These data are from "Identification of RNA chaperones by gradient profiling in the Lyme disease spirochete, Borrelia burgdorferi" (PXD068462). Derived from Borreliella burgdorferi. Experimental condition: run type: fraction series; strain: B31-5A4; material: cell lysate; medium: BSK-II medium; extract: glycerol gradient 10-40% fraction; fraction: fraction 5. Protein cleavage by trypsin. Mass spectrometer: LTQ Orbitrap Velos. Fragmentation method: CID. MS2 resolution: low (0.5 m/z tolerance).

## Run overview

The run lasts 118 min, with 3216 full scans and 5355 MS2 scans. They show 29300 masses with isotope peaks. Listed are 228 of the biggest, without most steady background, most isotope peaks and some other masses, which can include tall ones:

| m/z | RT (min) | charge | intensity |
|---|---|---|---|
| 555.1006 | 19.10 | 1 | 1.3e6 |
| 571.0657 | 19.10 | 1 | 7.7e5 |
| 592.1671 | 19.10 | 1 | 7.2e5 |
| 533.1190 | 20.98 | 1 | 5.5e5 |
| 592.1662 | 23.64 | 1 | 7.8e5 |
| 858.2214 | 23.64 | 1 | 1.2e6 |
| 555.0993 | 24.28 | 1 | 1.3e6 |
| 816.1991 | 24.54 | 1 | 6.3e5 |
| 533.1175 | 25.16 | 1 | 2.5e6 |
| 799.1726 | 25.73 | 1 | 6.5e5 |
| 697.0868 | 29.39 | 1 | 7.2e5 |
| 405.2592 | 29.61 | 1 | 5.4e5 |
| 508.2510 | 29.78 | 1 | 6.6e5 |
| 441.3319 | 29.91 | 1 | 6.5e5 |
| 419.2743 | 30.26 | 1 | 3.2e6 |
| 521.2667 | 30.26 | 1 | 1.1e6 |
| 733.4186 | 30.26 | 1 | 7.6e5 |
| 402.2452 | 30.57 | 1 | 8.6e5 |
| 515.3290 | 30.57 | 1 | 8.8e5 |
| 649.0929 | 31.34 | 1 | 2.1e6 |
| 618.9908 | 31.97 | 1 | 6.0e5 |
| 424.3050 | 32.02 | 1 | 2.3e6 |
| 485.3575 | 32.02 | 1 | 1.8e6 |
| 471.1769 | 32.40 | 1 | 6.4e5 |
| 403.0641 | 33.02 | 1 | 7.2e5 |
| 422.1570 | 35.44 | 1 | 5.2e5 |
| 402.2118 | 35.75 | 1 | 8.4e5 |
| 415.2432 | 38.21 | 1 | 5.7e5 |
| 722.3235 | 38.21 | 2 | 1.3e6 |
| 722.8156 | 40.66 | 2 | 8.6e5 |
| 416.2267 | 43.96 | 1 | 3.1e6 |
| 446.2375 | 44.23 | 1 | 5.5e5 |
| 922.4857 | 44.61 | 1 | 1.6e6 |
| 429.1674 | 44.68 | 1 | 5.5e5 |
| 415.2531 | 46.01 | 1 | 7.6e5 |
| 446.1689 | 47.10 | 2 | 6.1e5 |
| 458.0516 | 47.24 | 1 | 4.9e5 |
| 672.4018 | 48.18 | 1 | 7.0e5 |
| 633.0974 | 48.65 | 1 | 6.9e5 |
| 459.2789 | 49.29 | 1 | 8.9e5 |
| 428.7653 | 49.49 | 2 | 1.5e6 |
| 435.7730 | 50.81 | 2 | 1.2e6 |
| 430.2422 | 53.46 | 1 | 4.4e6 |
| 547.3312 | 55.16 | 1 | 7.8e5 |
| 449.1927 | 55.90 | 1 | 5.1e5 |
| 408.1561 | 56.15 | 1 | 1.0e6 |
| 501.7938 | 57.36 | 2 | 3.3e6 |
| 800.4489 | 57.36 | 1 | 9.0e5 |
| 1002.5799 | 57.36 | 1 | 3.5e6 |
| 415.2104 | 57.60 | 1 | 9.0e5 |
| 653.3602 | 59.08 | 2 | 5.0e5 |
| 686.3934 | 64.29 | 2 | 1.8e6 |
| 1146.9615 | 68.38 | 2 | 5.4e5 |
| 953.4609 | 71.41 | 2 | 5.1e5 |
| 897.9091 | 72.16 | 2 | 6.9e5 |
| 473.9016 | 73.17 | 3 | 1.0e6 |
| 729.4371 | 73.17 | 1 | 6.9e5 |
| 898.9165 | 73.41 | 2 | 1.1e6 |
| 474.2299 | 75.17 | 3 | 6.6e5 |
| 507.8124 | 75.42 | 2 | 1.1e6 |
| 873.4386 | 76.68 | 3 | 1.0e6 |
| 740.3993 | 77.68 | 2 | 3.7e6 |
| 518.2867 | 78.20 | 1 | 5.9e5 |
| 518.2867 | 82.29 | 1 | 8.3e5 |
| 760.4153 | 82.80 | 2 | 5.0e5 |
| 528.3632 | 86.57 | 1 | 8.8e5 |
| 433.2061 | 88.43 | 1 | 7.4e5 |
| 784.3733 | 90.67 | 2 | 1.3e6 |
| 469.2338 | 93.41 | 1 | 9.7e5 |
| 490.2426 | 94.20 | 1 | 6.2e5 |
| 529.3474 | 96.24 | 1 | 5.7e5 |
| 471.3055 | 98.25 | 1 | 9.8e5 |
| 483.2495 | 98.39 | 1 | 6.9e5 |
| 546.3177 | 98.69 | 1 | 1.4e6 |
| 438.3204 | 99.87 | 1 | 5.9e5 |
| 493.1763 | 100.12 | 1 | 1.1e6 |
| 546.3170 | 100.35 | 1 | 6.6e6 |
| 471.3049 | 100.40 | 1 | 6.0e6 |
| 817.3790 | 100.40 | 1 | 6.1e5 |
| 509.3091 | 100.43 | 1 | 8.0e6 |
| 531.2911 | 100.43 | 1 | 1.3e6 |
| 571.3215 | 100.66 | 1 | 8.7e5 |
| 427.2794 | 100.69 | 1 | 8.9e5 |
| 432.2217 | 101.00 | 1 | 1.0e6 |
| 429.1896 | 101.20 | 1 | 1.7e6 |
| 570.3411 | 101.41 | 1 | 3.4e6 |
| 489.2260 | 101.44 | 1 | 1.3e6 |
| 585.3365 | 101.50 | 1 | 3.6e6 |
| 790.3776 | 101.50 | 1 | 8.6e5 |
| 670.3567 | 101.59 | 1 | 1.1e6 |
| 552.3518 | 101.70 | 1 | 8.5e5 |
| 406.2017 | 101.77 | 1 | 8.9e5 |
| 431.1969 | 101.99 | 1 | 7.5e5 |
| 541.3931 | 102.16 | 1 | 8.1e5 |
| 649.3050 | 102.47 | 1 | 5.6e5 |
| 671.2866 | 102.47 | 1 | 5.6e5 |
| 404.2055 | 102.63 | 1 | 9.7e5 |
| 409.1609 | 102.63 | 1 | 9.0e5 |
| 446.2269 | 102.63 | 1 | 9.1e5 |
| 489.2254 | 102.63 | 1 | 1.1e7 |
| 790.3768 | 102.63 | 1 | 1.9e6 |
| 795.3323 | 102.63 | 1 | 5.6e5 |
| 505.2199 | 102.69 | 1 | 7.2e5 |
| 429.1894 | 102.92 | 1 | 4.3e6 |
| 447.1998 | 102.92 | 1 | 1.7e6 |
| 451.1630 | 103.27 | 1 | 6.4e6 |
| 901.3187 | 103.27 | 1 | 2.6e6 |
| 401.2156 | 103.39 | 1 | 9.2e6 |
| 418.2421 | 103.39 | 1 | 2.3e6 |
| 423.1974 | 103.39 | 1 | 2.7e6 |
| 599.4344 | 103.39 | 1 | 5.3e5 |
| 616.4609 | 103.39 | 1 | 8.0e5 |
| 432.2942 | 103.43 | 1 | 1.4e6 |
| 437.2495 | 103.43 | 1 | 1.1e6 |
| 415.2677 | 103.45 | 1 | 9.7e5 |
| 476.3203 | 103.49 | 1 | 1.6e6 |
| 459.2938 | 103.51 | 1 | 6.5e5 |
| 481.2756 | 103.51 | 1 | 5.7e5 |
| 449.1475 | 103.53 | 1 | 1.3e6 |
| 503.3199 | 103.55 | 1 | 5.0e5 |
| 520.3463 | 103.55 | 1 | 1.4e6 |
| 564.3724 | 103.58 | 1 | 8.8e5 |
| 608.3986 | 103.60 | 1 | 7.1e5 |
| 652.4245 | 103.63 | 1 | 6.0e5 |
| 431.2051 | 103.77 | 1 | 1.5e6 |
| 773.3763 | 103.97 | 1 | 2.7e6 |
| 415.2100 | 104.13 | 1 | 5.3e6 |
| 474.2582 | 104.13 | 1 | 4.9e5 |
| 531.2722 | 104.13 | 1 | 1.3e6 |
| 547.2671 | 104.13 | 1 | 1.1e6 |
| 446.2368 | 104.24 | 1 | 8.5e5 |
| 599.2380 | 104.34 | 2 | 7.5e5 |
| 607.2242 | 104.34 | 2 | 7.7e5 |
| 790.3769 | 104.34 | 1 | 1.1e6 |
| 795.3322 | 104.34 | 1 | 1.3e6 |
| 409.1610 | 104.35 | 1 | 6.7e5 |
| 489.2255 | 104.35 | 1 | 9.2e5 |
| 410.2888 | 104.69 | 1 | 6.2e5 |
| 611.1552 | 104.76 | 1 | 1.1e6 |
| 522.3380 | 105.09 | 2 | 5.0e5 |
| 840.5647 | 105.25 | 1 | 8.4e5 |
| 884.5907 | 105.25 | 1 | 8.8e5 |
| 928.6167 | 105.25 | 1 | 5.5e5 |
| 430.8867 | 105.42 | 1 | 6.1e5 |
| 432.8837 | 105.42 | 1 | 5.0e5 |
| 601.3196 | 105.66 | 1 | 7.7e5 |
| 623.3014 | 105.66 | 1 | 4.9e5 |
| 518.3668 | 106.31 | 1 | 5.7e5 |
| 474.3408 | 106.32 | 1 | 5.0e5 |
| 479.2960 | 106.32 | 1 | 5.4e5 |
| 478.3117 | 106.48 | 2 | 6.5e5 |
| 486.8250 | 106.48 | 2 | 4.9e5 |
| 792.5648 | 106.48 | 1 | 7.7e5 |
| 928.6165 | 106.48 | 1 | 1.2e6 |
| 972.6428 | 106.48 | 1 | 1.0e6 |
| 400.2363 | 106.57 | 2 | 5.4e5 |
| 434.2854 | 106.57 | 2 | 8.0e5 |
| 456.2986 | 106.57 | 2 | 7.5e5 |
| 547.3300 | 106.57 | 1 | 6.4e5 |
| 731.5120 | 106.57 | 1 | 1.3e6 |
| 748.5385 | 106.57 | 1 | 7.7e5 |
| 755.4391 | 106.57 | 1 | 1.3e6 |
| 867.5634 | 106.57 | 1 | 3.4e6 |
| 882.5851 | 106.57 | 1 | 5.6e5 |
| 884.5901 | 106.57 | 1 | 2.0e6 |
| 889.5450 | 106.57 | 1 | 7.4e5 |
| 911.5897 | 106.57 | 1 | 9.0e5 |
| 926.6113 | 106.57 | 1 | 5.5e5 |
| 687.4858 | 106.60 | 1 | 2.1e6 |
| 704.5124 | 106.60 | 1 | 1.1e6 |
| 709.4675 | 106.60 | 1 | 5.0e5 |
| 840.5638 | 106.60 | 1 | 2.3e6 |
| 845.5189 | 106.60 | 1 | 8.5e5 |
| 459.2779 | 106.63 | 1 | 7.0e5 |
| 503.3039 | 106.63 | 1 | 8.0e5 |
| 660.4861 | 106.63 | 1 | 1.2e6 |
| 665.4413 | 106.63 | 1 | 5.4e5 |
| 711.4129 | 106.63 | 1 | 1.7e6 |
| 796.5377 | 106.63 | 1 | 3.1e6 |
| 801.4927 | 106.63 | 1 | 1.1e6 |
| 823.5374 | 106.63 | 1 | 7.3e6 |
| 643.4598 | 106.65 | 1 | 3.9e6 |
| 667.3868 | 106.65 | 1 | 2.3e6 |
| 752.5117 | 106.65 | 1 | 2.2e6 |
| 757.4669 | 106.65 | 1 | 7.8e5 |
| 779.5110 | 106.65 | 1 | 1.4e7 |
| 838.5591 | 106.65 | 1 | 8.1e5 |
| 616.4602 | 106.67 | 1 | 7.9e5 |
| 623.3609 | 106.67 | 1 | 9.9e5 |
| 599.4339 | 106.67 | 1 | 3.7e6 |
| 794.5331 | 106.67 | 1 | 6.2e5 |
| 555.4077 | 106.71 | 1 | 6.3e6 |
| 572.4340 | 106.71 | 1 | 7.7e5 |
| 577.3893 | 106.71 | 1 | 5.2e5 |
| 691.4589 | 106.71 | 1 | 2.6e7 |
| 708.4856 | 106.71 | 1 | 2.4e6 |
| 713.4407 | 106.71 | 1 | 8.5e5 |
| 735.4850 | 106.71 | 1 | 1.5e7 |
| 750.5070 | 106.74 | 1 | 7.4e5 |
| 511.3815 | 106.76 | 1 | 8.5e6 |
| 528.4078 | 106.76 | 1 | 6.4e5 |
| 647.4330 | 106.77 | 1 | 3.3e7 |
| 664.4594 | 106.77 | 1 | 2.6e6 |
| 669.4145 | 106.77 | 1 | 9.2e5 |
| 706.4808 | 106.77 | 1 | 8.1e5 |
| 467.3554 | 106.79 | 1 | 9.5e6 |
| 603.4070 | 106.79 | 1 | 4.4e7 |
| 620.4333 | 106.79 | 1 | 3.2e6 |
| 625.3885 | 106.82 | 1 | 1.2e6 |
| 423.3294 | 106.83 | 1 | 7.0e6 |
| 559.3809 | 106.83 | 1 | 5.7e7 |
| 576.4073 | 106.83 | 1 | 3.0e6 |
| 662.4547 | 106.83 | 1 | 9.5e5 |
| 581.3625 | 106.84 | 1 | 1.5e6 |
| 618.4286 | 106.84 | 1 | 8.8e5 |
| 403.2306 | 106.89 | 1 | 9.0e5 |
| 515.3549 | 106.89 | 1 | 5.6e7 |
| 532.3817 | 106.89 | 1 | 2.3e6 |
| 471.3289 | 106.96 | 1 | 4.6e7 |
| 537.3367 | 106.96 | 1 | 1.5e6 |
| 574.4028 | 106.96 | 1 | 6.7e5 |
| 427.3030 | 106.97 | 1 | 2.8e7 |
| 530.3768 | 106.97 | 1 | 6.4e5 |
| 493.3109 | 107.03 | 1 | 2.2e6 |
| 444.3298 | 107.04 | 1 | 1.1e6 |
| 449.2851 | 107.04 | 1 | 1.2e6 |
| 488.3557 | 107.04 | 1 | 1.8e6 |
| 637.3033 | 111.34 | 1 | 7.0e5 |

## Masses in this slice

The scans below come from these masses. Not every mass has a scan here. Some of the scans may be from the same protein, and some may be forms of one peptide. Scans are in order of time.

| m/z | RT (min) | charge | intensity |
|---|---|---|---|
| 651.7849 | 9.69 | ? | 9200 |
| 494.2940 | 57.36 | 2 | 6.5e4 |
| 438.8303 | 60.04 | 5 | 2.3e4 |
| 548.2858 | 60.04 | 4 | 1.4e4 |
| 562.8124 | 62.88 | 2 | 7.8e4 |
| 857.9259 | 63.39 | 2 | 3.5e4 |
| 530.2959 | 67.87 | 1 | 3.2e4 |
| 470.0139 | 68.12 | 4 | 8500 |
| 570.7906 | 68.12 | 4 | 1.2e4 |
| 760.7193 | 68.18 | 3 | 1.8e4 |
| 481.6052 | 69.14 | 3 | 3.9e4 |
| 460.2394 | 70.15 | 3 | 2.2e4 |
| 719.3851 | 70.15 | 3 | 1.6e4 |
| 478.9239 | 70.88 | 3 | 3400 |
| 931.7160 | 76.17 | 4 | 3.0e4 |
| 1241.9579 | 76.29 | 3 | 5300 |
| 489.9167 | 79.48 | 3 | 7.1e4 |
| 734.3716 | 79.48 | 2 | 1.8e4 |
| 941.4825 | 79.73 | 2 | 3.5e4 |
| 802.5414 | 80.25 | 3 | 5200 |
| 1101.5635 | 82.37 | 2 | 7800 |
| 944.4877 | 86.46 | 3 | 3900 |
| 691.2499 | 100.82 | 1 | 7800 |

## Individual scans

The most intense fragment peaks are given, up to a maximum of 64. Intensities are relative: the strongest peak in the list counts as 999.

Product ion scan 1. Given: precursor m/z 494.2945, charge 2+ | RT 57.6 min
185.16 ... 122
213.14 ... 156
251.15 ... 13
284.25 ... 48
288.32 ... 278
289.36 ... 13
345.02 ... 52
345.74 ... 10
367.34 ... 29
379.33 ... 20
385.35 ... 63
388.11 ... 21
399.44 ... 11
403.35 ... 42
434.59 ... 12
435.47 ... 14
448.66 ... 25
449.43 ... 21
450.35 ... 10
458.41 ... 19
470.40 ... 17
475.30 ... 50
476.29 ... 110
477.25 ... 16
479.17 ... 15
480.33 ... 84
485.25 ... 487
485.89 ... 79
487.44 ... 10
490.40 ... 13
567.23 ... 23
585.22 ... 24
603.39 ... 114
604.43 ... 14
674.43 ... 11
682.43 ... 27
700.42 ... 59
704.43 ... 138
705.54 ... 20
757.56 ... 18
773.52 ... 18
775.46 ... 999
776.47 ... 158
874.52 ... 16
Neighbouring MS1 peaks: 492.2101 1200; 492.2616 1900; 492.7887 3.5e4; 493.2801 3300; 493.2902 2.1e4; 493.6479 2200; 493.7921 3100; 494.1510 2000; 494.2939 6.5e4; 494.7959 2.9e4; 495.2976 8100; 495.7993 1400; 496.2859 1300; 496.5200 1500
Top candidate: IVATISDLR (confident, 99%)
From: Pyruvate kinase (pyk, O51323)
Assignments:
y7 775.46
p-H2O 2+ 485.25
y2 288.32
y7 M+1 776.47
b2 213.14
y6 704.43
a2 185.16
y5 603.39
b5-H2O 480.33
b7 700.42
b3 284.25
y3 403.35
b4-H2O 367.34
b7-H2O 682.43
y7-H2O 2+ 379.33
y6 M+1 705.54
y5 M+1 604.43

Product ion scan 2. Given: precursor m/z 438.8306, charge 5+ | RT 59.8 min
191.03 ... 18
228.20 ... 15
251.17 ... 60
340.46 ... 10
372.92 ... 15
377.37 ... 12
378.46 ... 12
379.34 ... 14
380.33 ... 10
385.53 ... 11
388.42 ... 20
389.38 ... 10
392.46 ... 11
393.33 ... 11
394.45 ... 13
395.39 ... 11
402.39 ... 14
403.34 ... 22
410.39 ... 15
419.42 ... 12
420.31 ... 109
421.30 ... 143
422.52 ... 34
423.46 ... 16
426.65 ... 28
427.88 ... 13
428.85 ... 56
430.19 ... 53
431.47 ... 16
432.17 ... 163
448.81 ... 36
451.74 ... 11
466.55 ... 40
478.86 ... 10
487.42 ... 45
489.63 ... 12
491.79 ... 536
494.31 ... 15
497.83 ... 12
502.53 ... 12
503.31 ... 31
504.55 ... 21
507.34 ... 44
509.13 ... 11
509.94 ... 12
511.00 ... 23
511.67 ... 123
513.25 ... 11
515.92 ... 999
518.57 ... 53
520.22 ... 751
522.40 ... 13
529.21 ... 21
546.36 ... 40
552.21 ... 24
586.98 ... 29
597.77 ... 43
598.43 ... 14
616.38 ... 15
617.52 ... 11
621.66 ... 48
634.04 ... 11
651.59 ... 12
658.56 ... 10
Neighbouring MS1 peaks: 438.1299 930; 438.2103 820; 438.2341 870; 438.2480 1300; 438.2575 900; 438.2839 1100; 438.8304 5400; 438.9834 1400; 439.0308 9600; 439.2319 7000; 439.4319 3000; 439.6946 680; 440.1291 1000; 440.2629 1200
Top candidate: LNTAHQSHEDTIKVIDNVR (confident, 99%)
From: Pyruvate kinase (pyk, O51323)
Assignments:
b5-NH3 or y9-H2O 2+ 520.22
y4 503.31
y10 2+ 586.98

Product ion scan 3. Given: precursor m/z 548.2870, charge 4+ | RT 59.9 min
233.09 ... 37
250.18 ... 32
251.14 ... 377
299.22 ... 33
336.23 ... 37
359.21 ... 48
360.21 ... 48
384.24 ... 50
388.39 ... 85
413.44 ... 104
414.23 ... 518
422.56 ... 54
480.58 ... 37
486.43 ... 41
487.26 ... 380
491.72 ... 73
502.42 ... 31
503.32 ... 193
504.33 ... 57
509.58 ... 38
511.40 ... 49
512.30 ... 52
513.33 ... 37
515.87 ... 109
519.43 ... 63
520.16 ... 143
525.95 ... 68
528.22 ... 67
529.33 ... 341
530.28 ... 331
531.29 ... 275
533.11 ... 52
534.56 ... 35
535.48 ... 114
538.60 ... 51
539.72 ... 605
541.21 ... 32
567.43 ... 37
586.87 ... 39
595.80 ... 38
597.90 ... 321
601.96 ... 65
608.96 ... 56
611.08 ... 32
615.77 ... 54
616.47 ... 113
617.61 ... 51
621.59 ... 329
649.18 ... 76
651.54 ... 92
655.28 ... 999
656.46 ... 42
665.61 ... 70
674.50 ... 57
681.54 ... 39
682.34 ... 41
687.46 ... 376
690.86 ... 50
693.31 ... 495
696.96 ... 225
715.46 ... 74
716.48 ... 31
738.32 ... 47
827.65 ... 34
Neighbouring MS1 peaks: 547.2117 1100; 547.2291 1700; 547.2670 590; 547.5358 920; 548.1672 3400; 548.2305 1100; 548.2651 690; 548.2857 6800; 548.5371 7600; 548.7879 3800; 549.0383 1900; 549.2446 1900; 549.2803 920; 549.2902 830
Top candidate: LNTAHQSHEDTIKVIDNVR (confident, 99%)
From: Pyruvate kinase (pyk, O51323)
Assignments:
y17 3+ 655.28
y18 3+ 693.31
y9 2+ 529.33
y16 3+ 621.59
y15 3+ 597.90
y4 503.32
y5 616.47
y11 2+ 651.54
y3 388.39
y6 715.46
y4 M+1 504.33
y5 M+1 617.61
y14 2+ 827.65
y6 M+1 716.48

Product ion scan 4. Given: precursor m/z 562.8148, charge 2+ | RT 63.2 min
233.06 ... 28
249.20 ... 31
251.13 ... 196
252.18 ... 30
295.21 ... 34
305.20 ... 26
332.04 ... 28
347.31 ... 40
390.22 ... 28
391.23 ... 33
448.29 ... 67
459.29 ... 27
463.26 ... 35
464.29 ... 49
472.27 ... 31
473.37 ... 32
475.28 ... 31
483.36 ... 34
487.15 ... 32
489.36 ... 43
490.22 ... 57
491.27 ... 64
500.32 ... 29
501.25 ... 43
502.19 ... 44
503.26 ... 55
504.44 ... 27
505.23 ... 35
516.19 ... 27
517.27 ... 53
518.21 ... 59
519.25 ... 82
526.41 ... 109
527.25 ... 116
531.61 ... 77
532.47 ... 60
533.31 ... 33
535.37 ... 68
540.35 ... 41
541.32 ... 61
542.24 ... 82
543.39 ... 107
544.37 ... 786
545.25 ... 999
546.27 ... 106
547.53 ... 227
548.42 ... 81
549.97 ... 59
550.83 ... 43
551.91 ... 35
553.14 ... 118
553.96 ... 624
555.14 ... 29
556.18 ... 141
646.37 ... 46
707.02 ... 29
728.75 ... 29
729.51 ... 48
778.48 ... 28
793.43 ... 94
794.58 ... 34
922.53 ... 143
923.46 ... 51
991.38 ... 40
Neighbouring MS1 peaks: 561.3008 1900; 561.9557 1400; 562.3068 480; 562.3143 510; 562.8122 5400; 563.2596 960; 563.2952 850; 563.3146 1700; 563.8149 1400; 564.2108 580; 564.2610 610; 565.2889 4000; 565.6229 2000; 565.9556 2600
Top candidate: TTEFVVTSLK (confident, 98%)
From: Pyruvate kinase (pyk, O51323)
Assignments:
p-H2O 2+ 553.96
y5 547.53
y8 922.53
y7 793.43
y5 M+1 548.42
y4 448.29
y8 M+1 923.46
y6 646.37
y3 347.31
y7 M+1 794.58
b3 332.04
b7 778.48

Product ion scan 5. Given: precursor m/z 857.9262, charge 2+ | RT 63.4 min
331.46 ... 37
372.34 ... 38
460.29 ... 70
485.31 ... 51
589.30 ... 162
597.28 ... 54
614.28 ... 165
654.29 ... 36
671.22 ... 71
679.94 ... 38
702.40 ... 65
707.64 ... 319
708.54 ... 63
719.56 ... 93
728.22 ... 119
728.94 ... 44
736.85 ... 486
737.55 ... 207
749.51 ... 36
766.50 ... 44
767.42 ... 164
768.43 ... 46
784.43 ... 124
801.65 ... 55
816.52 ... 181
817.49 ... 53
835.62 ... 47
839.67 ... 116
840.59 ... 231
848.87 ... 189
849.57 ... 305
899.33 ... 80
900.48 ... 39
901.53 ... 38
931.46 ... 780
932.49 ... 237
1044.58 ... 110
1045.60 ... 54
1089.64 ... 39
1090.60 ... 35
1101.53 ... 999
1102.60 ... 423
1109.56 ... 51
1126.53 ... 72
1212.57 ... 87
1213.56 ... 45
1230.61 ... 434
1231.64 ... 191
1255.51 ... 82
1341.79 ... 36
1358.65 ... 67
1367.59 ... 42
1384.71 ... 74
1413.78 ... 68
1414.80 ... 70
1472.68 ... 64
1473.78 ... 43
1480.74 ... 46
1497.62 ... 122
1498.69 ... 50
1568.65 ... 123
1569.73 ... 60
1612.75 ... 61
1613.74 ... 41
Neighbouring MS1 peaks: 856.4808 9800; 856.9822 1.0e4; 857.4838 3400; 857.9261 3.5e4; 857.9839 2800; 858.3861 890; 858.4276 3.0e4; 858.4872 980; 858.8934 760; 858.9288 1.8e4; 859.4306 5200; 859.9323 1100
Top candidate: IENQEGIDNIEEIAK (confident, 99%)
From: Pyruvate kinase (pyk, O51323)
Assignments:
y10 1101.53
y8 931.46
y13 2+ 736.85
y11 1230.61
y10 M+1 1102.60
y8 M+1 932.49
y11 M+1 1231.64
p-H2O 2+ 848.87
y7 816.52
b5 614.28
b7-NH3 767.42
y5 589.30
b7 784.43
b14 1568.65
b13 1497.62
y9 1044.58
y11-H2O 1212.57
b11 1255.51
b8 899.33
b12 1384.71
b10 1126.53
b6 671.22
y4 460.29
y12 1358.65
y6 702.40
y13 1472.68
b14 M+1 1569.73
b5-NH3 597.28
y9 M+1 1045.60
y7 M+1 817.49
b10-NH3 1109.56
b4 485.31
b13 M+1 1498.69
b13-NH3 1480.74
b7-NH3 M+1 768.43
b7-H2O 766.50
y13 M+1 1473.78
b12-NH3 1367.59
b8 M+1 900.48
y12 2+ 679.94
b6-NH3 654.29

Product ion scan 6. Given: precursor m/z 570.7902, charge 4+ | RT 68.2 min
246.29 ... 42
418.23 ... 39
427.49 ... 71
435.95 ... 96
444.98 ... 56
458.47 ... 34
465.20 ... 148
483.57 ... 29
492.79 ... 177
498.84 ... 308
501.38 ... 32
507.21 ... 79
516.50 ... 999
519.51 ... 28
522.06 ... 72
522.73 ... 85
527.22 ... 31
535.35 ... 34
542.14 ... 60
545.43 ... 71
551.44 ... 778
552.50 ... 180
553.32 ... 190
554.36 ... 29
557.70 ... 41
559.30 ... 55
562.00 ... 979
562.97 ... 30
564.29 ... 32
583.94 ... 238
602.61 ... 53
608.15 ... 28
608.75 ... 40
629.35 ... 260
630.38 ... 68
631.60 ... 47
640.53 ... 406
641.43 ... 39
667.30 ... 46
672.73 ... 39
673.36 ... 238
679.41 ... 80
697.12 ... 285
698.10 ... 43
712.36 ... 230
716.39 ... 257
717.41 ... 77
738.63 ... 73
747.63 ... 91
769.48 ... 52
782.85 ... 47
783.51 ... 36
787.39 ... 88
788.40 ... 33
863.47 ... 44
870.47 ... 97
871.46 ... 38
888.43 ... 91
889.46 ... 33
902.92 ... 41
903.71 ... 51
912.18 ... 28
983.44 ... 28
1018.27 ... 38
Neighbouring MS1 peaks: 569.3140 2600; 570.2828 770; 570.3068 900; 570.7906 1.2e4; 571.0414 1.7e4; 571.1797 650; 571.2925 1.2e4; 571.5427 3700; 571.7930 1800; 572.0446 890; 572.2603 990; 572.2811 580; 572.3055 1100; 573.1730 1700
Top candidate: HSKDVQDVQEILTASGNPDVK (confident, 99%)
From: Pyruvate kinase (pyk, O51323)
Assignments:
b15 3+ 551.44
b11 2+ 640.53
b13 3+ 498.84
b12 2+ 697.12
y6 629.35
y7 716.39
b10 2+ 583.94
b20 3+ 712.36
b12 3+ 465.20
y9-H2O 870.47
b13 2+ 747.63
y9 888.43
y8 787.39
b19 3+ 679.41
y7 M+1 717.41
y6 M+1 630.38
y8-H2O 769.48
y2 246.29
y9 M+1 889.46
y8 M+1 788.40
y10 2+ 501.38
b17 2+ 912.18

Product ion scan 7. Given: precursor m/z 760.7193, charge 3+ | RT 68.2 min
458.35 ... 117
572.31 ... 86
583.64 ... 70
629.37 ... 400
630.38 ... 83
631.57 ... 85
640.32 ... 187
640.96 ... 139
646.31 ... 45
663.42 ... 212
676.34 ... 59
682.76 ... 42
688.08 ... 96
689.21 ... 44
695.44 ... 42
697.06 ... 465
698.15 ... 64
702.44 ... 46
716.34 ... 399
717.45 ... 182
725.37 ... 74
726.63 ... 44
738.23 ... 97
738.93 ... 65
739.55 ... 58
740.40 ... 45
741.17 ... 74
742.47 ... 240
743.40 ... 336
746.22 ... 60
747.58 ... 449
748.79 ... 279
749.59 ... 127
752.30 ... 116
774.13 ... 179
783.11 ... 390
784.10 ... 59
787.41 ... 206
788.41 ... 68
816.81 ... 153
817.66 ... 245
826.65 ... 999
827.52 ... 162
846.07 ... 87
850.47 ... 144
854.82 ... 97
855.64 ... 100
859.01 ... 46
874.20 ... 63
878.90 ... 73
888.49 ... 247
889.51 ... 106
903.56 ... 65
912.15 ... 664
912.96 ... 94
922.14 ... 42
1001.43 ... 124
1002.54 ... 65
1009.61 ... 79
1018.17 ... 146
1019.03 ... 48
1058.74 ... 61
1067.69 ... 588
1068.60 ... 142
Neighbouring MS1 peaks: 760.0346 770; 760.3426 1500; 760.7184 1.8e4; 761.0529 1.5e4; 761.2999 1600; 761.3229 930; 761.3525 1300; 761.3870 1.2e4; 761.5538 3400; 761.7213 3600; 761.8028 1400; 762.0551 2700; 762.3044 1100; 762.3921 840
The same neutral mass as scan 6, in a different charge state and at about the same time. Shared peaks include that scan's b11 2+, b12 2+, b13 2+, b17 2+, y6, y7, y8 and y9.
Top candidate: HSKDVQDVQEILTASGNPDVK (confident, 99%)
From: Pyruvate kinase (pyk, O51323)
Assignments:
b15 2+ 826.65
b17 2+ 912.15
b20 2+ 1067.69
b12 2+ 697.06
b13 2+ 747.58
y6 629.37
y7 716.34
b14 2+ 783.11
y9 888.49
b15-H2O 2+ 817.66
y8 787.41
b11 2+ 640.32
y7 M+1 717.45
b14-H2O 2+ 774.13
b19 2+ 1018.17
y10 1001.43
y4 458.35
y9 M+1 889.51
b16 2+ 854.82
b12-H2O 2+ 688.08
b16-H2O 2+ 846.07
y5 572.31
b11-H2O 2+ 631.57
y6 M+1 630.38
y8 M+1 788.41
y10 M+1 1002.54
b6 695.44

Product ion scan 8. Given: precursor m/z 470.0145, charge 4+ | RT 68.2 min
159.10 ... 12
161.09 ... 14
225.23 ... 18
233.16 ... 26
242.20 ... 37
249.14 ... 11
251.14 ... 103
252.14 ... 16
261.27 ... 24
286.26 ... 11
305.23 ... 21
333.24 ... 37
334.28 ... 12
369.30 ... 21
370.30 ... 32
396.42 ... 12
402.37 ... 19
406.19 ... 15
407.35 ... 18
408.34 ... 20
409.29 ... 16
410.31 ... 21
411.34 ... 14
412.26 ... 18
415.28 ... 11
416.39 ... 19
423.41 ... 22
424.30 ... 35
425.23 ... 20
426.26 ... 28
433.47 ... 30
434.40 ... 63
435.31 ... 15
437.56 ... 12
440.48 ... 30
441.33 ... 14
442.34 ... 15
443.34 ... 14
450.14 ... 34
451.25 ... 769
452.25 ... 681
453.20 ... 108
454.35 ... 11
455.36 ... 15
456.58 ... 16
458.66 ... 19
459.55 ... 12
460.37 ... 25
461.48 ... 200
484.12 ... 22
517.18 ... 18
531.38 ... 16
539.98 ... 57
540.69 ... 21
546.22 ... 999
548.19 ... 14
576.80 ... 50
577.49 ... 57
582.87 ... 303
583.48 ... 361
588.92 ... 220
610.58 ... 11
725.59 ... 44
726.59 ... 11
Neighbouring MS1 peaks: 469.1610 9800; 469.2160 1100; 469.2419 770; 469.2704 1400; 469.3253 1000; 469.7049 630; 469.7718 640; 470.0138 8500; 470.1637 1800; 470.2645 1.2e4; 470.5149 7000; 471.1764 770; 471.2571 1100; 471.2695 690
Top candidate: LQSVTEKDKGFIELAAK (confident, 99%)
From: Pyruvate kinase (pyk, O51323)
Assignments:
y10 2+ or y15 3+ 546.22
b8 2+ 451.25
y16 3+ 588.92
y13 2+ 725.59
b2 242.20
b4-H2O 410.31

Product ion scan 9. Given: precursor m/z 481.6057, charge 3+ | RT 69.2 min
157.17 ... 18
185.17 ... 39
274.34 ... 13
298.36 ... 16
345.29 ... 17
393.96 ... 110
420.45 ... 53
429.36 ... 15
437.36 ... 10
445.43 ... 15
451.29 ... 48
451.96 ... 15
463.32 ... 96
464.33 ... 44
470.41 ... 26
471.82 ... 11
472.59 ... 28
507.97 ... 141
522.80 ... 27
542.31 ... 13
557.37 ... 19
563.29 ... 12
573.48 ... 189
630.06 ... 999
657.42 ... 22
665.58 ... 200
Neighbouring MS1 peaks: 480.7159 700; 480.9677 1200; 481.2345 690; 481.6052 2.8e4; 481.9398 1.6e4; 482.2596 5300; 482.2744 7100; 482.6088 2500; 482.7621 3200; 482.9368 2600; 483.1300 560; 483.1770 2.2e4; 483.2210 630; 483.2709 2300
Top candidate: IALMIDTKGPEVR (confident, 99%)
From: Pyruvate kinase (pyk, O51323)
Assignments:
y11 2+ 630.06
y12 2+ 665.58
y10 2+ 573.48
y9 2+ 507.97
y7 2+ 393.96
b9-H2O 2+ 463.32
y11 3+ 420.45
y8 2+ 451.29
b2 185.17
b9 2+ 472.59
b6 657.42
b4 429.36

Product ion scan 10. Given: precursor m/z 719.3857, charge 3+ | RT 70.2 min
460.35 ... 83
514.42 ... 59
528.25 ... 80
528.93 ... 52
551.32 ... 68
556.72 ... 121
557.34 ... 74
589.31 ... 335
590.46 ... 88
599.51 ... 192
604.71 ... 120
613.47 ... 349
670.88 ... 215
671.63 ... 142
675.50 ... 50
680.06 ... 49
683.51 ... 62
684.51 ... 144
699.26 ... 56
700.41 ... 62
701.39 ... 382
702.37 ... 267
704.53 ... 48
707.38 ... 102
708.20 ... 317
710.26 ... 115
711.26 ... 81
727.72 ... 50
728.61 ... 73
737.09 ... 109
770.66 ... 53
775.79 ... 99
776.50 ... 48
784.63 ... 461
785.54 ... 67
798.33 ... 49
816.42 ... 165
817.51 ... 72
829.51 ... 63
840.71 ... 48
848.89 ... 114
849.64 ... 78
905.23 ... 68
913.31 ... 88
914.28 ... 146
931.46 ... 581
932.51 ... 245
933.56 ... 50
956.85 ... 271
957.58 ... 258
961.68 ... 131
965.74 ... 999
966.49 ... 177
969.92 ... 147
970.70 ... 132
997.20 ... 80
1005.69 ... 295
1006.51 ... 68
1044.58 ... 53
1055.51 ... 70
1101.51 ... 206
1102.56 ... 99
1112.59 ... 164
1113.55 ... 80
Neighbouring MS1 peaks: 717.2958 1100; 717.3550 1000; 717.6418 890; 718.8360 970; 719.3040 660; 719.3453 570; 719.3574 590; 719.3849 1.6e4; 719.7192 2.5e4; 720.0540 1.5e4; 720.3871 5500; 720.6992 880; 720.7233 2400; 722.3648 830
Relative to scan 5, the neutral mass is about 441.30 Da heavier. Recurring here: scan 5's y5, y6, y7, y8, y9, y10, y12 2+ and y13 2+. Shifted by that mass: that scan's b5 to 1055.51 (b9 here), b6 to 1112.59 (b10 here).
Top candidate: IISKIENQEGIDNIEEIAK (confident, 99%)
From: Pyruvate kinase (pyk, O51323)
Assignments:
y17 2+ 965.74
y8 931.46
b14 2+ 784.63
b11 2+ 613.47
y5 589.31
b18 2+ 1005.69
y6 702.37
y8 M+1 932.51
b12 2+ or y12-H2O 2+ 670.88
y10 1101.51
y7 816.42
b10 1112.59
b17 2+ 969.92
b6 684.51
b10 2+ 556.72
b15 2+ or y15-H2O 2+ 848.89
y13 2+ 737.09
y10 M+1 1102.56
y5 M+1 590.46
y4 460.35
b10 M+1 1113.55
b9 2+ 528.25
y7 M+1 817.51
b9 1055.51
y10 2+ 551.32
y9 1044.58
y12 2+ 680.06

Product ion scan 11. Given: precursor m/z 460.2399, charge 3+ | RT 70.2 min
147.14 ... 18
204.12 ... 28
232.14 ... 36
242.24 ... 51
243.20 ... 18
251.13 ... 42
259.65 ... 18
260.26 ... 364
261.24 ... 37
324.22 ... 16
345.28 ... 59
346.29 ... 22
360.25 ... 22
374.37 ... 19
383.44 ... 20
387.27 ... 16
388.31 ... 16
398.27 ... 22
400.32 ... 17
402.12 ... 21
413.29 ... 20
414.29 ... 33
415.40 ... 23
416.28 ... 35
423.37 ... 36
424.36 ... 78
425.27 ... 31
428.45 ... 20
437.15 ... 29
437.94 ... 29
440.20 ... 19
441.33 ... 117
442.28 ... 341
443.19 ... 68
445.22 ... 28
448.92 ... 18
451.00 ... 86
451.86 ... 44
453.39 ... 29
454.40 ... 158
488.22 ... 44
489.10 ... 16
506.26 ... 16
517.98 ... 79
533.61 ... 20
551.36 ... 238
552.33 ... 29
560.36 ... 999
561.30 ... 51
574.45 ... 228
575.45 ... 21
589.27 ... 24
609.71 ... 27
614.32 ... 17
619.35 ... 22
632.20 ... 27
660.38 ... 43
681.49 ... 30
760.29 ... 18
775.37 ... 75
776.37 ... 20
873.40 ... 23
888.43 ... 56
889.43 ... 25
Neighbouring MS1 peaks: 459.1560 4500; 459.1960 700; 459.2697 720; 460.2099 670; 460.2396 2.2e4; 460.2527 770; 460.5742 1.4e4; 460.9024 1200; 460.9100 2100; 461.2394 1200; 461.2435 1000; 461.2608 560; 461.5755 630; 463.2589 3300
Top candidate: C(cam)AIDATKLMDIK (confident, 99%)
From: Pyruvate kinase (pyk, O51323)
Assignments:
b10 2+ 560.36
y2 260.26
b4-H2O 442.28
b10-H2O 2+ 551.36
y10 2+ 574.45
p-H2O 3+ 454.40
y9 2+ 517.98
b4-H2O M+1 443.19
b3 345.28
y2-H2O 242.24
b2 232.14
a2 204.12
b6 632.20
b8 873.40
y5 619.35

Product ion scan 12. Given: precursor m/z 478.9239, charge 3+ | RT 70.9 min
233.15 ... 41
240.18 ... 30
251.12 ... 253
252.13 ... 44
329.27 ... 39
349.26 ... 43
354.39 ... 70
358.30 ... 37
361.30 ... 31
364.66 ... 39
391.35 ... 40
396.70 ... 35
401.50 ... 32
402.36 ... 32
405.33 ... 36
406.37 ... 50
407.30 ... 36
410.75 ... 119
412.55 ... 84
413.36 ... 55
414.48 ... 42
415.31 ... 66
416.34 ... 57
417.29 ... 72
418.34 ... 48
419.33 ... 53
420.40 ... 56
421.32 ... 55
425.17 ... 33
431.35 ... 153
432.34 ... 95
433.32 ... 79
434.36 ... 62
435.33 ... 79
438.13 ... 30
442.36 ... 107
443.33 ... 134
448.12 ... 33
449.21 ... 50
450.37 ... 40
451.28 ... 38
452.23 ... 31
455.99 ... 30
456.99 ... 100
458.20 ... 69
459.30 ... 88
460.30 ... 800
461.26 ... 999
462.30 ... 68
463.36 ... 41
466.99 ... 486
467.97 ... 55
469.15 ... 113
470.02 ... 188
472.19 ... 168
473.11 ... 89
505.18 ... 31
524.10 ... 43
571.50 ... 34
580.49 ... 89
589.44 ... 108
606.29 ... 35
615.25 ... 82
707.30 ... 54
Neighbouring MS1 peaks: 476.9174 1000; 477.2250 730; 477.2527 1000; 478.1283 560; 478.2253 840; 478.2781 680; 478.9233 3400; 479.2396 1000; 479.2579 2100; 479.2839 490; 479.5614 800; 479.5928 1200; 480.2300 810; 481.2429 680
Top candidate: ASVPLFITTNSER (probable, 90%)
From: Pyruvate kinase (pyk, O51323)
Assignments:
y7 2+ 410.75
y10 2+ 589.44
b9-H2O 2+ 456.99
y10-H2O 2+ 580.49
b6 615.25
y6 707.30
y5 606.29
y4 505.18

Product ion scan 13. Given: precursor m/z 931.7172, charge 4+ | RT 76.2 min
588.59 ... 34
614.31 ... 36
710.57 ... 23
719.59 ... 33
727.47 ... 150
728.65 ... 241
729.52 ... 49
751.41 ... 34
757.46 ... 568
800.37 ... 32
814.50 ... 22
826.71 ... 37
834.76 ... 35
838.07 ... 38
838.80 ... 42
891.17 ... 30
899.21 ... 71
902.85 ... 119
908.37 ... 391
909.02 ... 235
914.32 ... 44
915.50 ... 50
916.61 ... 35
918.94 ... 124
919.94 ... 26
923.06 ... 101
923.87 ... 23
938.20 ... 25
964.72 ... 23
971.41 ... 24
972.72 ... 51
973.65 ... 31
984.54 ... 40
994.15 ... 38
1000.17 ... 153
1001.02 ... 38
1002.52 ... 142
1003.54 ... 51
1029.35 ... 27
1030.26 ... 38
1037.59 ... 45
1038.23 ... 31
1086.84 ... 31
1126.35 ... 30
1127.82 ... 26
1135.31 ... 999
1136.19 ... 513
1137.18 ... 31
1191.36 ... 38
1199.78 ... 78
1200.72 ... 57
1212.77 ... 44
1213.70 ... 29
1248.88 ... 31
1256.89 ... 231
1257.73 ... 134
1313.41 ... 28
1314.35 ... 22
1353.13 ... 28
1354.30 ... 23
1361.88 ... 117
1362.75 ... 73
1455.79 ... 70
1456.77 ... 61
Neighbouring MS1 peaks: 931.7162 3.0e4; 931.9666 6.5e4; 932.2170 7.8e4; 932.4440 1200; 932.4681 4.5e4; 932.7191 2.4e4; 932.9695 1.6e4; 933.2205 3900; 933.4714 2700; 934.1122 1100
Top candidate: TGDKVIISTSPINEPNNFQTNYDGFVKEVPQGSK (confident, 99%)
From: Pyruvate kinase (pyk, O51323)
Assignments:
y20 2+ 1135.31
y20 3+ 757.46
y24 3+ 908.37
b14 2+ 728.65
y22 2+ 1256.89
y27 3+ 1000.17
b7 727.47
b10 1002.52
y24 2+ 1361.88
y21 2+ 1199.78
y17 2+ 972.72
b10 M+1 1003.54
b9 915.50
b12 1212.77
b10-H2O 984.54
b6 614.31
b9 M+1 916.61
b17 2+ 891.17
b12 M+1 1213.70
y9 971.41
b8 814.50

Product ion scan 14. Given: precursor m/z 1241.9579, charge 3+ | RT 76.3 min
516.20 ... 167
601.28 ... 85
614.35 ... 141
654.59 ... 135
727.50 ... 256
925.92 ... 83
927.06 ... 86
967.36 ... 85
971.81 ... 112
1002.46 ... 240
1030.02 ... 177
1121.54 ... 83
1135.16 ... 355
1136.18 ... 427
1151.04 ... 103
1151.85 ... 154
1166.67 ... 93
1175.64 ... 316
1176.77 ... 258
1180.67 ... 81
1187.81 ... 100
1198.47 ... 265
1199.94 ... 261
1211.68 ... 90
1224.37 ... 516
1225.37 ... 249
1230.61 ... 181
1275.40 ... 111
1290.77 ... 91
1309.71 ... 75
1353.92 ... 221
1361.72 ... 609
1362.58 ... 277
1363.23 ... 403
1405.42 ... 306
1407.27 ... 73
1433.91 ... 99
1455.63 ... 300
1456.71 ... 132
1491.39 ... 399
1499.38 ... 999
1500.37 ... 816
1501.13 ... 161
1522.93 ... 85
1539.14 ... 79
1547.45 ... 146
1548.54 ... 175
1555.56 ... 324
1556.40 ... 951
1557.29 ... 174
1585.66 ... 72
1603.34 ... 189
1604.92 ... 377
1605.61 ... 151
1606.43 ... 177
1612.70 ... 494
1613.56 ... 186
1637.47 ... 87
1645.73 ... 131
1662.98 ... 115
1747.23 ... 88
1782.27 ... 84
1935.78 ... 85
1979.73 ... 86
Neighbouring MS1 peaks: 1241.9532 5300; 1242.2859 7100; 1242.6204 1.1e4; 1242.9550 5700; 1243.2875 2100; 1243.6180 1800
The same neutral mass as scan 13, in a different charge state and at about the same time. Recurring here: scan 13's b6, b10, y20 2+, y21 2+ and y24 2+.
Top candidate: TGDKVIISTSPINEPNNFQTNYDGFVKEVPQGSK (probable, 90%)
From: Pyruvate kinase (pyk, O51323)
Assignments:
y27 2+ 1499.38
y24 2+ 1361.72
y29 2+ 1612.70
b21 2+ 1136.18
b29 2+ 1604.92
y20 2+ 1135.16
b28 2+ or y28 2+ 1555.56
y11 1175.64
y25 2+ 1405.42
y26 2+ or b14 1455.63
y21 2+ 1199.94
y11 M+1 1176.77
b7 or y13 2+ 727.50
b10 1002.46
y29-H2O 2+ 1603.34
y5 516.20
b6 614.35
b23 2+ 1275.40
y31 3+ 1151.04
y12 1290.77
b13-NH3 1309.71

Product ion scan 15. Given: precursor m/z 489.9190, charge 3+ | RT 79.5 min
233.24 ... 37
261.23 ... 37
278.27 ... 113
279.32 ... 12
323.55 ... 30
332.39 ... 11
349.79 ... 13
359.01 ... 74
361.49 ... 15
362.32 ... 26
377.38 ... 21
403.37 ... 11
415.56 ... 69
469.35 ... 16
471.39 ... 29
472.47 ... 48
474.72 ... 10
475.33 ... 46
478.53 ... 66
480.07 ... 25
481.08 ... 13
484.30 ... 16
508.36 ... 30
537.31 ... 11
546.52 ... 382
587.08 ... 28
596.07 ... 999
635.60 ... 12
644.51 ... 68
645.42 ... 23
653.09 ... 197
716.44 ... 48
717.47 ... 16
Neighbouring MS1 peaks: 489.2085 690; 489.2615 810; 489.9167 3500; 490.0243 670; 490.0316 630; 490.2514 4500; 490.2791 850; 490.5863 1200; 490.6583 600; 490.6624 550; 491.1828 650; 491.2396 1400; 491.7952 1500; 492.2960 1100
Top candidate: YNVDFIAHSFVR (confident, 99%)
From: Pyruvate kinase (pyk, O51323)
Assignments:
y10 2+ 596.07
y9 2+ 546.52
y11 2+ 653.09
b2 278.27
y6 716.44
b4-NH3 475.33
b2-NH3 261.23
y4 508.36
y6 M+1 717.47

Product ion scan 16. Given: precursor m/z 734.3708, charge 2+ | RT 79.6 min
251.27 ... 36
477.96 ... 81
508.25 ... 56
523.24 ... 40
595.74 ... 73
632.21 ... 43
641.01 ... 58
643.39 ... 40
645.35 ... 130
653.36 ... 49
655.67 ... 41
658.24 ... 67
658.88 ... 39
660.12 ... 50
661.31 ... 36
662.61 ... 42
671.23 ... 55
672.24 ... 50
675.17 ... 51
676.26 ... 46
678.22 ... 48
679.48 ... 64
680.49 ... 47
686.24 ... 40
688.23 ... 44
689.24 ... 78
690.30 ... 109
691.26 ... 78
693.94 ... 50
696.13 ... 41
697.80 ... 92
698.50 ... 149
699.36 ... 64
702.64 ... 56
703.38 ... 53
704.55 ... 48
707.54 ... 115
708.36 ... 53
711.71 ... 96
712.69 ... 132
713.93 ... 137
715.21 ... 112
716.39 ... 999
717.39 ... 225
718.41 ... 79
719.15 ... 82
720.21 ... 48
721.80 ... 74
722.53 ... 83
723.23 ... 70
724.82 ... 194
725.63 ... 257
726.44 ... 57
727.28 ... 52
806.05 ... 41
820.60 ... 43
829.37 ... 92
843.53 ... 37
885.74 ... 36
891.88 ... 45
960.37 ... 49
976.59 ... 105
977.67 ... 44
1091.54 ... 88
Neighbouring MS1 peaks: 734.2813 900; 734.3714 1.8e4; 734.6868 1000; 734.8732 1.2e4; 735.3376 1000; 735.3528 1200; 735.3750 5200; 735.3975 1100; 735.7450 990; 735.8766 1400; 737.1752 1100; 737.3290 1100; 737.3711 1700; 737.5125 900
Top candidate: YNVDFIAHSFVR (confident, 99%)
From: Pyruvate kinase (pyk, O51323)
Assignments:
y6 716.39
p-H2O 2+ 725.63
y6 M+1 717.39
y5 645.35
y8 976.59
y7 829.37
y9 1091.54
y4 508.25
b8 960.37
y8 M+1 977.67

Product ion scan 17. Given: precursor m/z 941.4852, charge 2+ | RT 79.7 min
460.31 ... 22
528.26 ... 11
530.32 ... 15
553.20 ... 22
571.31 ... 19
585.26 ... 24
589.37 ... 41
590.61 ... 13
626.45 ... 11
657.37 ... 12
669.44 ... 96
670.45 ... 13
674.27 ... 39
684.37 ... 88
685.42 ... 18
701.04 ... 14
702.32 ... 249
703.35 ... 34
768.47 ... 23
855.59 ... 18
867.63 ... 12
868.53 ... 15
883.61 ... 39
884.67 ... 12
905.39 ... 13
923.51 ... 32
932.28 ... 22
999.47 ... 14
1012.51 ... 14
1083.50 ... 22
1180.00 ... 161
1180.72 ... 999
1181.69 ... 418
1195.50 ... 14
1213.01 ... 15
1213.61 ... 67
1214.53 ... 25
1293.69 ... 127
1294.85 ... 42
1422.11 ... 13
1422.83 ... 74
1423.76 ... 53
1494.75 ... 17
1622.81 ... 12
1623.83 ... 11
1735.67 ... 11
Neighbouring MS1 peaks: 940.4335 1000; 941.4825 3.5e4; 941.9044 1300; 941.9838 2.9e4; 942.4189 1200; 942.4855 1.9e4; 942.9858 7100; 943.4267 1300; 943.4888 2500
Top candidate: GDMGVEIPAEDVPIAQLK (confident, 99%)
From: Pyruvate kinase (pyk, O51323)
Assignments:
y11 1180.72
y11 M+1 1181.69
b7 702.32
y12 1293.69
y6 669.44
b7-H2O 684.37
y13 1422.83
b12 1213.61
b14 1423.76
y12 M+1 1294.85
b6 589.37
y8 883.61
a7 674.27
b7 M+1 703.35
b12 M+1 1214.53
y7 768.47
b5 460.31
b6-H2O 571.31
b7-H2O M+1 685.42
b15 1494.75
b10 999.47
y6 M+1 670.45
b16 1622.81
y8 M+1 884.67
b16 M+1 1623.83

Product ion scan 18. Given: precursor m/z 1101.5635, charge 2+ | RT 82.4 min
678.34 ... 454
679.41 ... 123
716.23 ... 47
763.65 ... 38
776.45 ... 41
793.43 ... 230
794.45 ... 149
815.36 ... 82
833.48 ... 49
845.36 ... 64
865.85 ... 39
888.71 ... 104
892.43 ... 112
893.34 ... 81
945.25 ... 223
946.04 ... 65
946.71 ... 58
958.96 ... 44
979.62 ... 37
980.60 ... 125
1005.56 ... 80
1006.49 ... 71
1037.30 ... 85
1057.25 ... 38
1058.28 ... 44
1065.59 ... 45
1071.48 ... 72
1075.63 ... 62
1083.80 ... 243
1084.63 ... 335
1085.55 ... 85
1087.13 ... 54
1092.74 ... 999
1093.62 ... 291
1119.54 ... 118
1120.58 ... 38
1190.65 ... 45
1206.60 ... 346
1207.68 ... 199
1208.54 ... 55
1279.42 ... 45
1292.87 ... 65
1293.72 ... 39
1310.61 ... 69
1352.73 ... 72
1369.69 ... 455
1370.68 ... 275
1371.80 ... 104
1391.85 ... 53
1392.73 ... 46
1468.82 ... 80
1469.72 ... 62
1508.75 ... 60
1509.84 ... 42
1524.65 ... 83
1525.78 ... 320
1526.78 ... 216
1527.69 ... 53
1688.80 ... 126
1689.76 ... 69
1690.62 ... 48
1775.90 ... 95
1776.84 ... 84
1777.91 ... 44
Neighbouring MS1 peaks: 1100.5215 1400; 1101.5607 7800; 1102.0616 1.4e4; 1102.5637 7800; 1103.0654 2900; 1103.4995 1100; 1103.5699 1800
Top candidate: ELALSYGVYSNLVDNNFKR (confident, 99%)
From: Pyruvate kinase (pyk, O51323)
Assignments:
p-H2O 2+ 1092.74
y11 1369.69
y5 678.34
y10 1206.60
y13 1525.78
y11 M+1 1370.68
y6 793.43
y16 2+ 945.25
y13 M+1 1526.78
y10 M+1 1207.68
y6 M+1 794.45
y14 1688.80
y17 2+ 980.60
y5 M+1 679.41
y9 1119.54
y7 892.43
y15 2+ 888.71
y15 1775.90
y18 2+ 1037.30
y15 M+1 1776.84
b14 1524.65
b8-H2O 815.36
y7 M+1 893.34
y8 1005.56
y12 1468.82
y11-NH3 1352.73
b12 1310.61
y14 M+1 1689.76
y12 M+1 1469.72
y13-NH3 1508.75
b13-H2O 1391.85
b8 833.48
b7-H2O 716.23
b10-H2O 1065.59
y13-NH3 M+1 1509.84
y6-NH3 776.45
y9 M+1 1120.58

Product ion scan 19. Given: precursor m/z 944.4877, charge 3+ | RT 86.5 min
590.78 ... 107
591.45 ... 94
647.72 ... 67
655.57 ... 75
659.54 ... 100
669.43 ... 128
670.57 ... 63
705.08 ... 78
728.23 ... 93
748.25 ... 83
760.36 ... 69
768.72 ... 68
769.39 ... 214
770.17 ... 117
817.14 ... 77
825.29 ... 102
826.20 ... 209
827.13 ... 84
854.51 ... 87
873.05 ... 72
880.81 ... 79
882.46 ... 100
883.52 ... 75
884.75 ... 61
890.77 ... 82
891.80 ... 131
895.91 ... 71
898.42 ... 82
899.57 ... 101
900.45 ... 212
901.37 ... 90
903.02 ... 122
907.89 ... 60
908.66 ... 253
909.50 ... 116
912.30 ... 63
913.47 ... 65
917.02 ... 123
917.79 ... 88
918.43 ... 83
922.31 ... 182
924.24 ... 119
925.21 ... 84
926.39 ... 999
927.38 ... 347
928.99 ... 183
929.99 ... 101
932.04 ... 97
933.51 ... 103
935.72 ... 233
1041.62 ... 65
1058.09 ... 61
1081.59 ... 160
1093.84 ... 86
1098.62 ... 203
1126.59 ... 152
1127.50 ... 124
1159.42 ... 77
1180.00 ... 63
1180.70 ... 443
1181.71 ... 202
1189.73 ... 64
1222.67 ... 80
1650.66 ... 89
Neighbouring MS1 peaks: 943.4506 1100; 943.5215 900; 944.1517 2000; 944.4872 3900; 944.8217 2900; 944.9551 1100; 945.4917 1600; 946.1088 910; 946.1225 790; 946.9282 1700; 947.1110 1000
Top candidate: ASYGIMVARGDMGVEIPAEDVPIAQLK as its M+1 isotope (probable, 90%)
From: Pyruvate kinase (pyk, O51323)
Assignments:
y11 1180.70
b15 2+ 769.39
b16 2+ 826.20
y11 M+1 1181.71
b21 2+ 1081.59
y25 3+ 891.80
y6 669.43
b16 1650.66
b14 2+ 705.08
b16-H2O 2+ 817.14
b13 2+ 655.57
b15-H2O 2+ 760.36
y7 768.72
y12 2+ 647.72
y17 2+ 913.47
y6 M+1 670.57

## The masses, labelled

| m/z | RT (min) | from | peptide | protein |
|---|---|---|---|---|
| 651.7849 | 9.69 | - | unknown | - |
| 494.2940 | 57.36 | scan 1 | IVATISDLR | pyk |
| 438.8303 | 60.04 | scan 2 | LNTAHQSHEDTIKVIDNVR | pyk |
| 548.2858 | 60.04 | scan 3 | LNTAHQSHEDTIKVIDNVR | pyk |
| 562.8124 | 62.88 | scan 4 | TTEFVVTSLK | pyk |
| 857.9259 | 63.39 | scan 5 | IENQEGIDNIEEIAK | pyk |
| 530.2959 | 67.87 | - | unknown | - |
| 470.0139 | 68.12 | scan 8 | LQSVTEKDKGFIELAAK | pyk |
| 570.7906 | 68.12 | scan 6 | HSKDVQDVQEILTASGNPDVK | pyk |
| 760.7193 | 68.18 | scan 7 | HSKDVQDVQEILTASGNPDVK | pyk |
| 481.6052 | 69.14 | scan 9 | IALMIDTKGPEVR | pyk |
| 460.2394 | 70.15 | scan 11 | C(cam)AIDATKLMDIK | pyk |
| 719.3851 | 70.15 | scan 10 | IISKIENQEGIDNIEEIAK | pyk |
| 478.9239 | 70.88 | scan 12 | ASVPLFITTNSER | pyk |
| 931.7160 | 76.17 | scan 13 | TGDKVIISTSPINEPNNFQTNYDGFVKEVPQGSK | pyk |
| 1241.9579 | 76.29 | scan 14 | TGDKVIISTSPINEPNNFQTNYDGFVKEVPQGSK | pyk |
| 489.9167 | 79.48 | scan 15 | YNVDFIAHSFVR | pyk |
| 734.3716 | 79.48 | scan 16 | YNVDFIAHSFVR | pyk |
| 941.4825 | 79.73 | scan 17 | GDMGVEIPAEDVPIAQLK | pyk |
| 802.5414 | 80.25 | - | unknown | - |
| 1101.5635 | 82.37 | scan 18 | ELALSYGVYSNLVDNNFKR | pyk |
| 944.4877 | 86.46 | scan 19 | ASYGIMVARGDMGVEIPAEDVPIAQLK as its M+1 isotope | pyk |
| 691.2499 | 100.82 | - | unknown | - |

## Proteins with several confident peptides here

- Scans 1, 2, 3, 4, 5, 6, 7, 8, 9, 10, 11, 12, 13, 14, 15, 16, 17, 18 and 19: 15 peptides of Pyruvate kinase (pyk, O51323). These scans cover residues 8-16, 35-53, 59-71, 83-116, 161-256, 356-367, 387-399 and 403-431 of its 477 residues.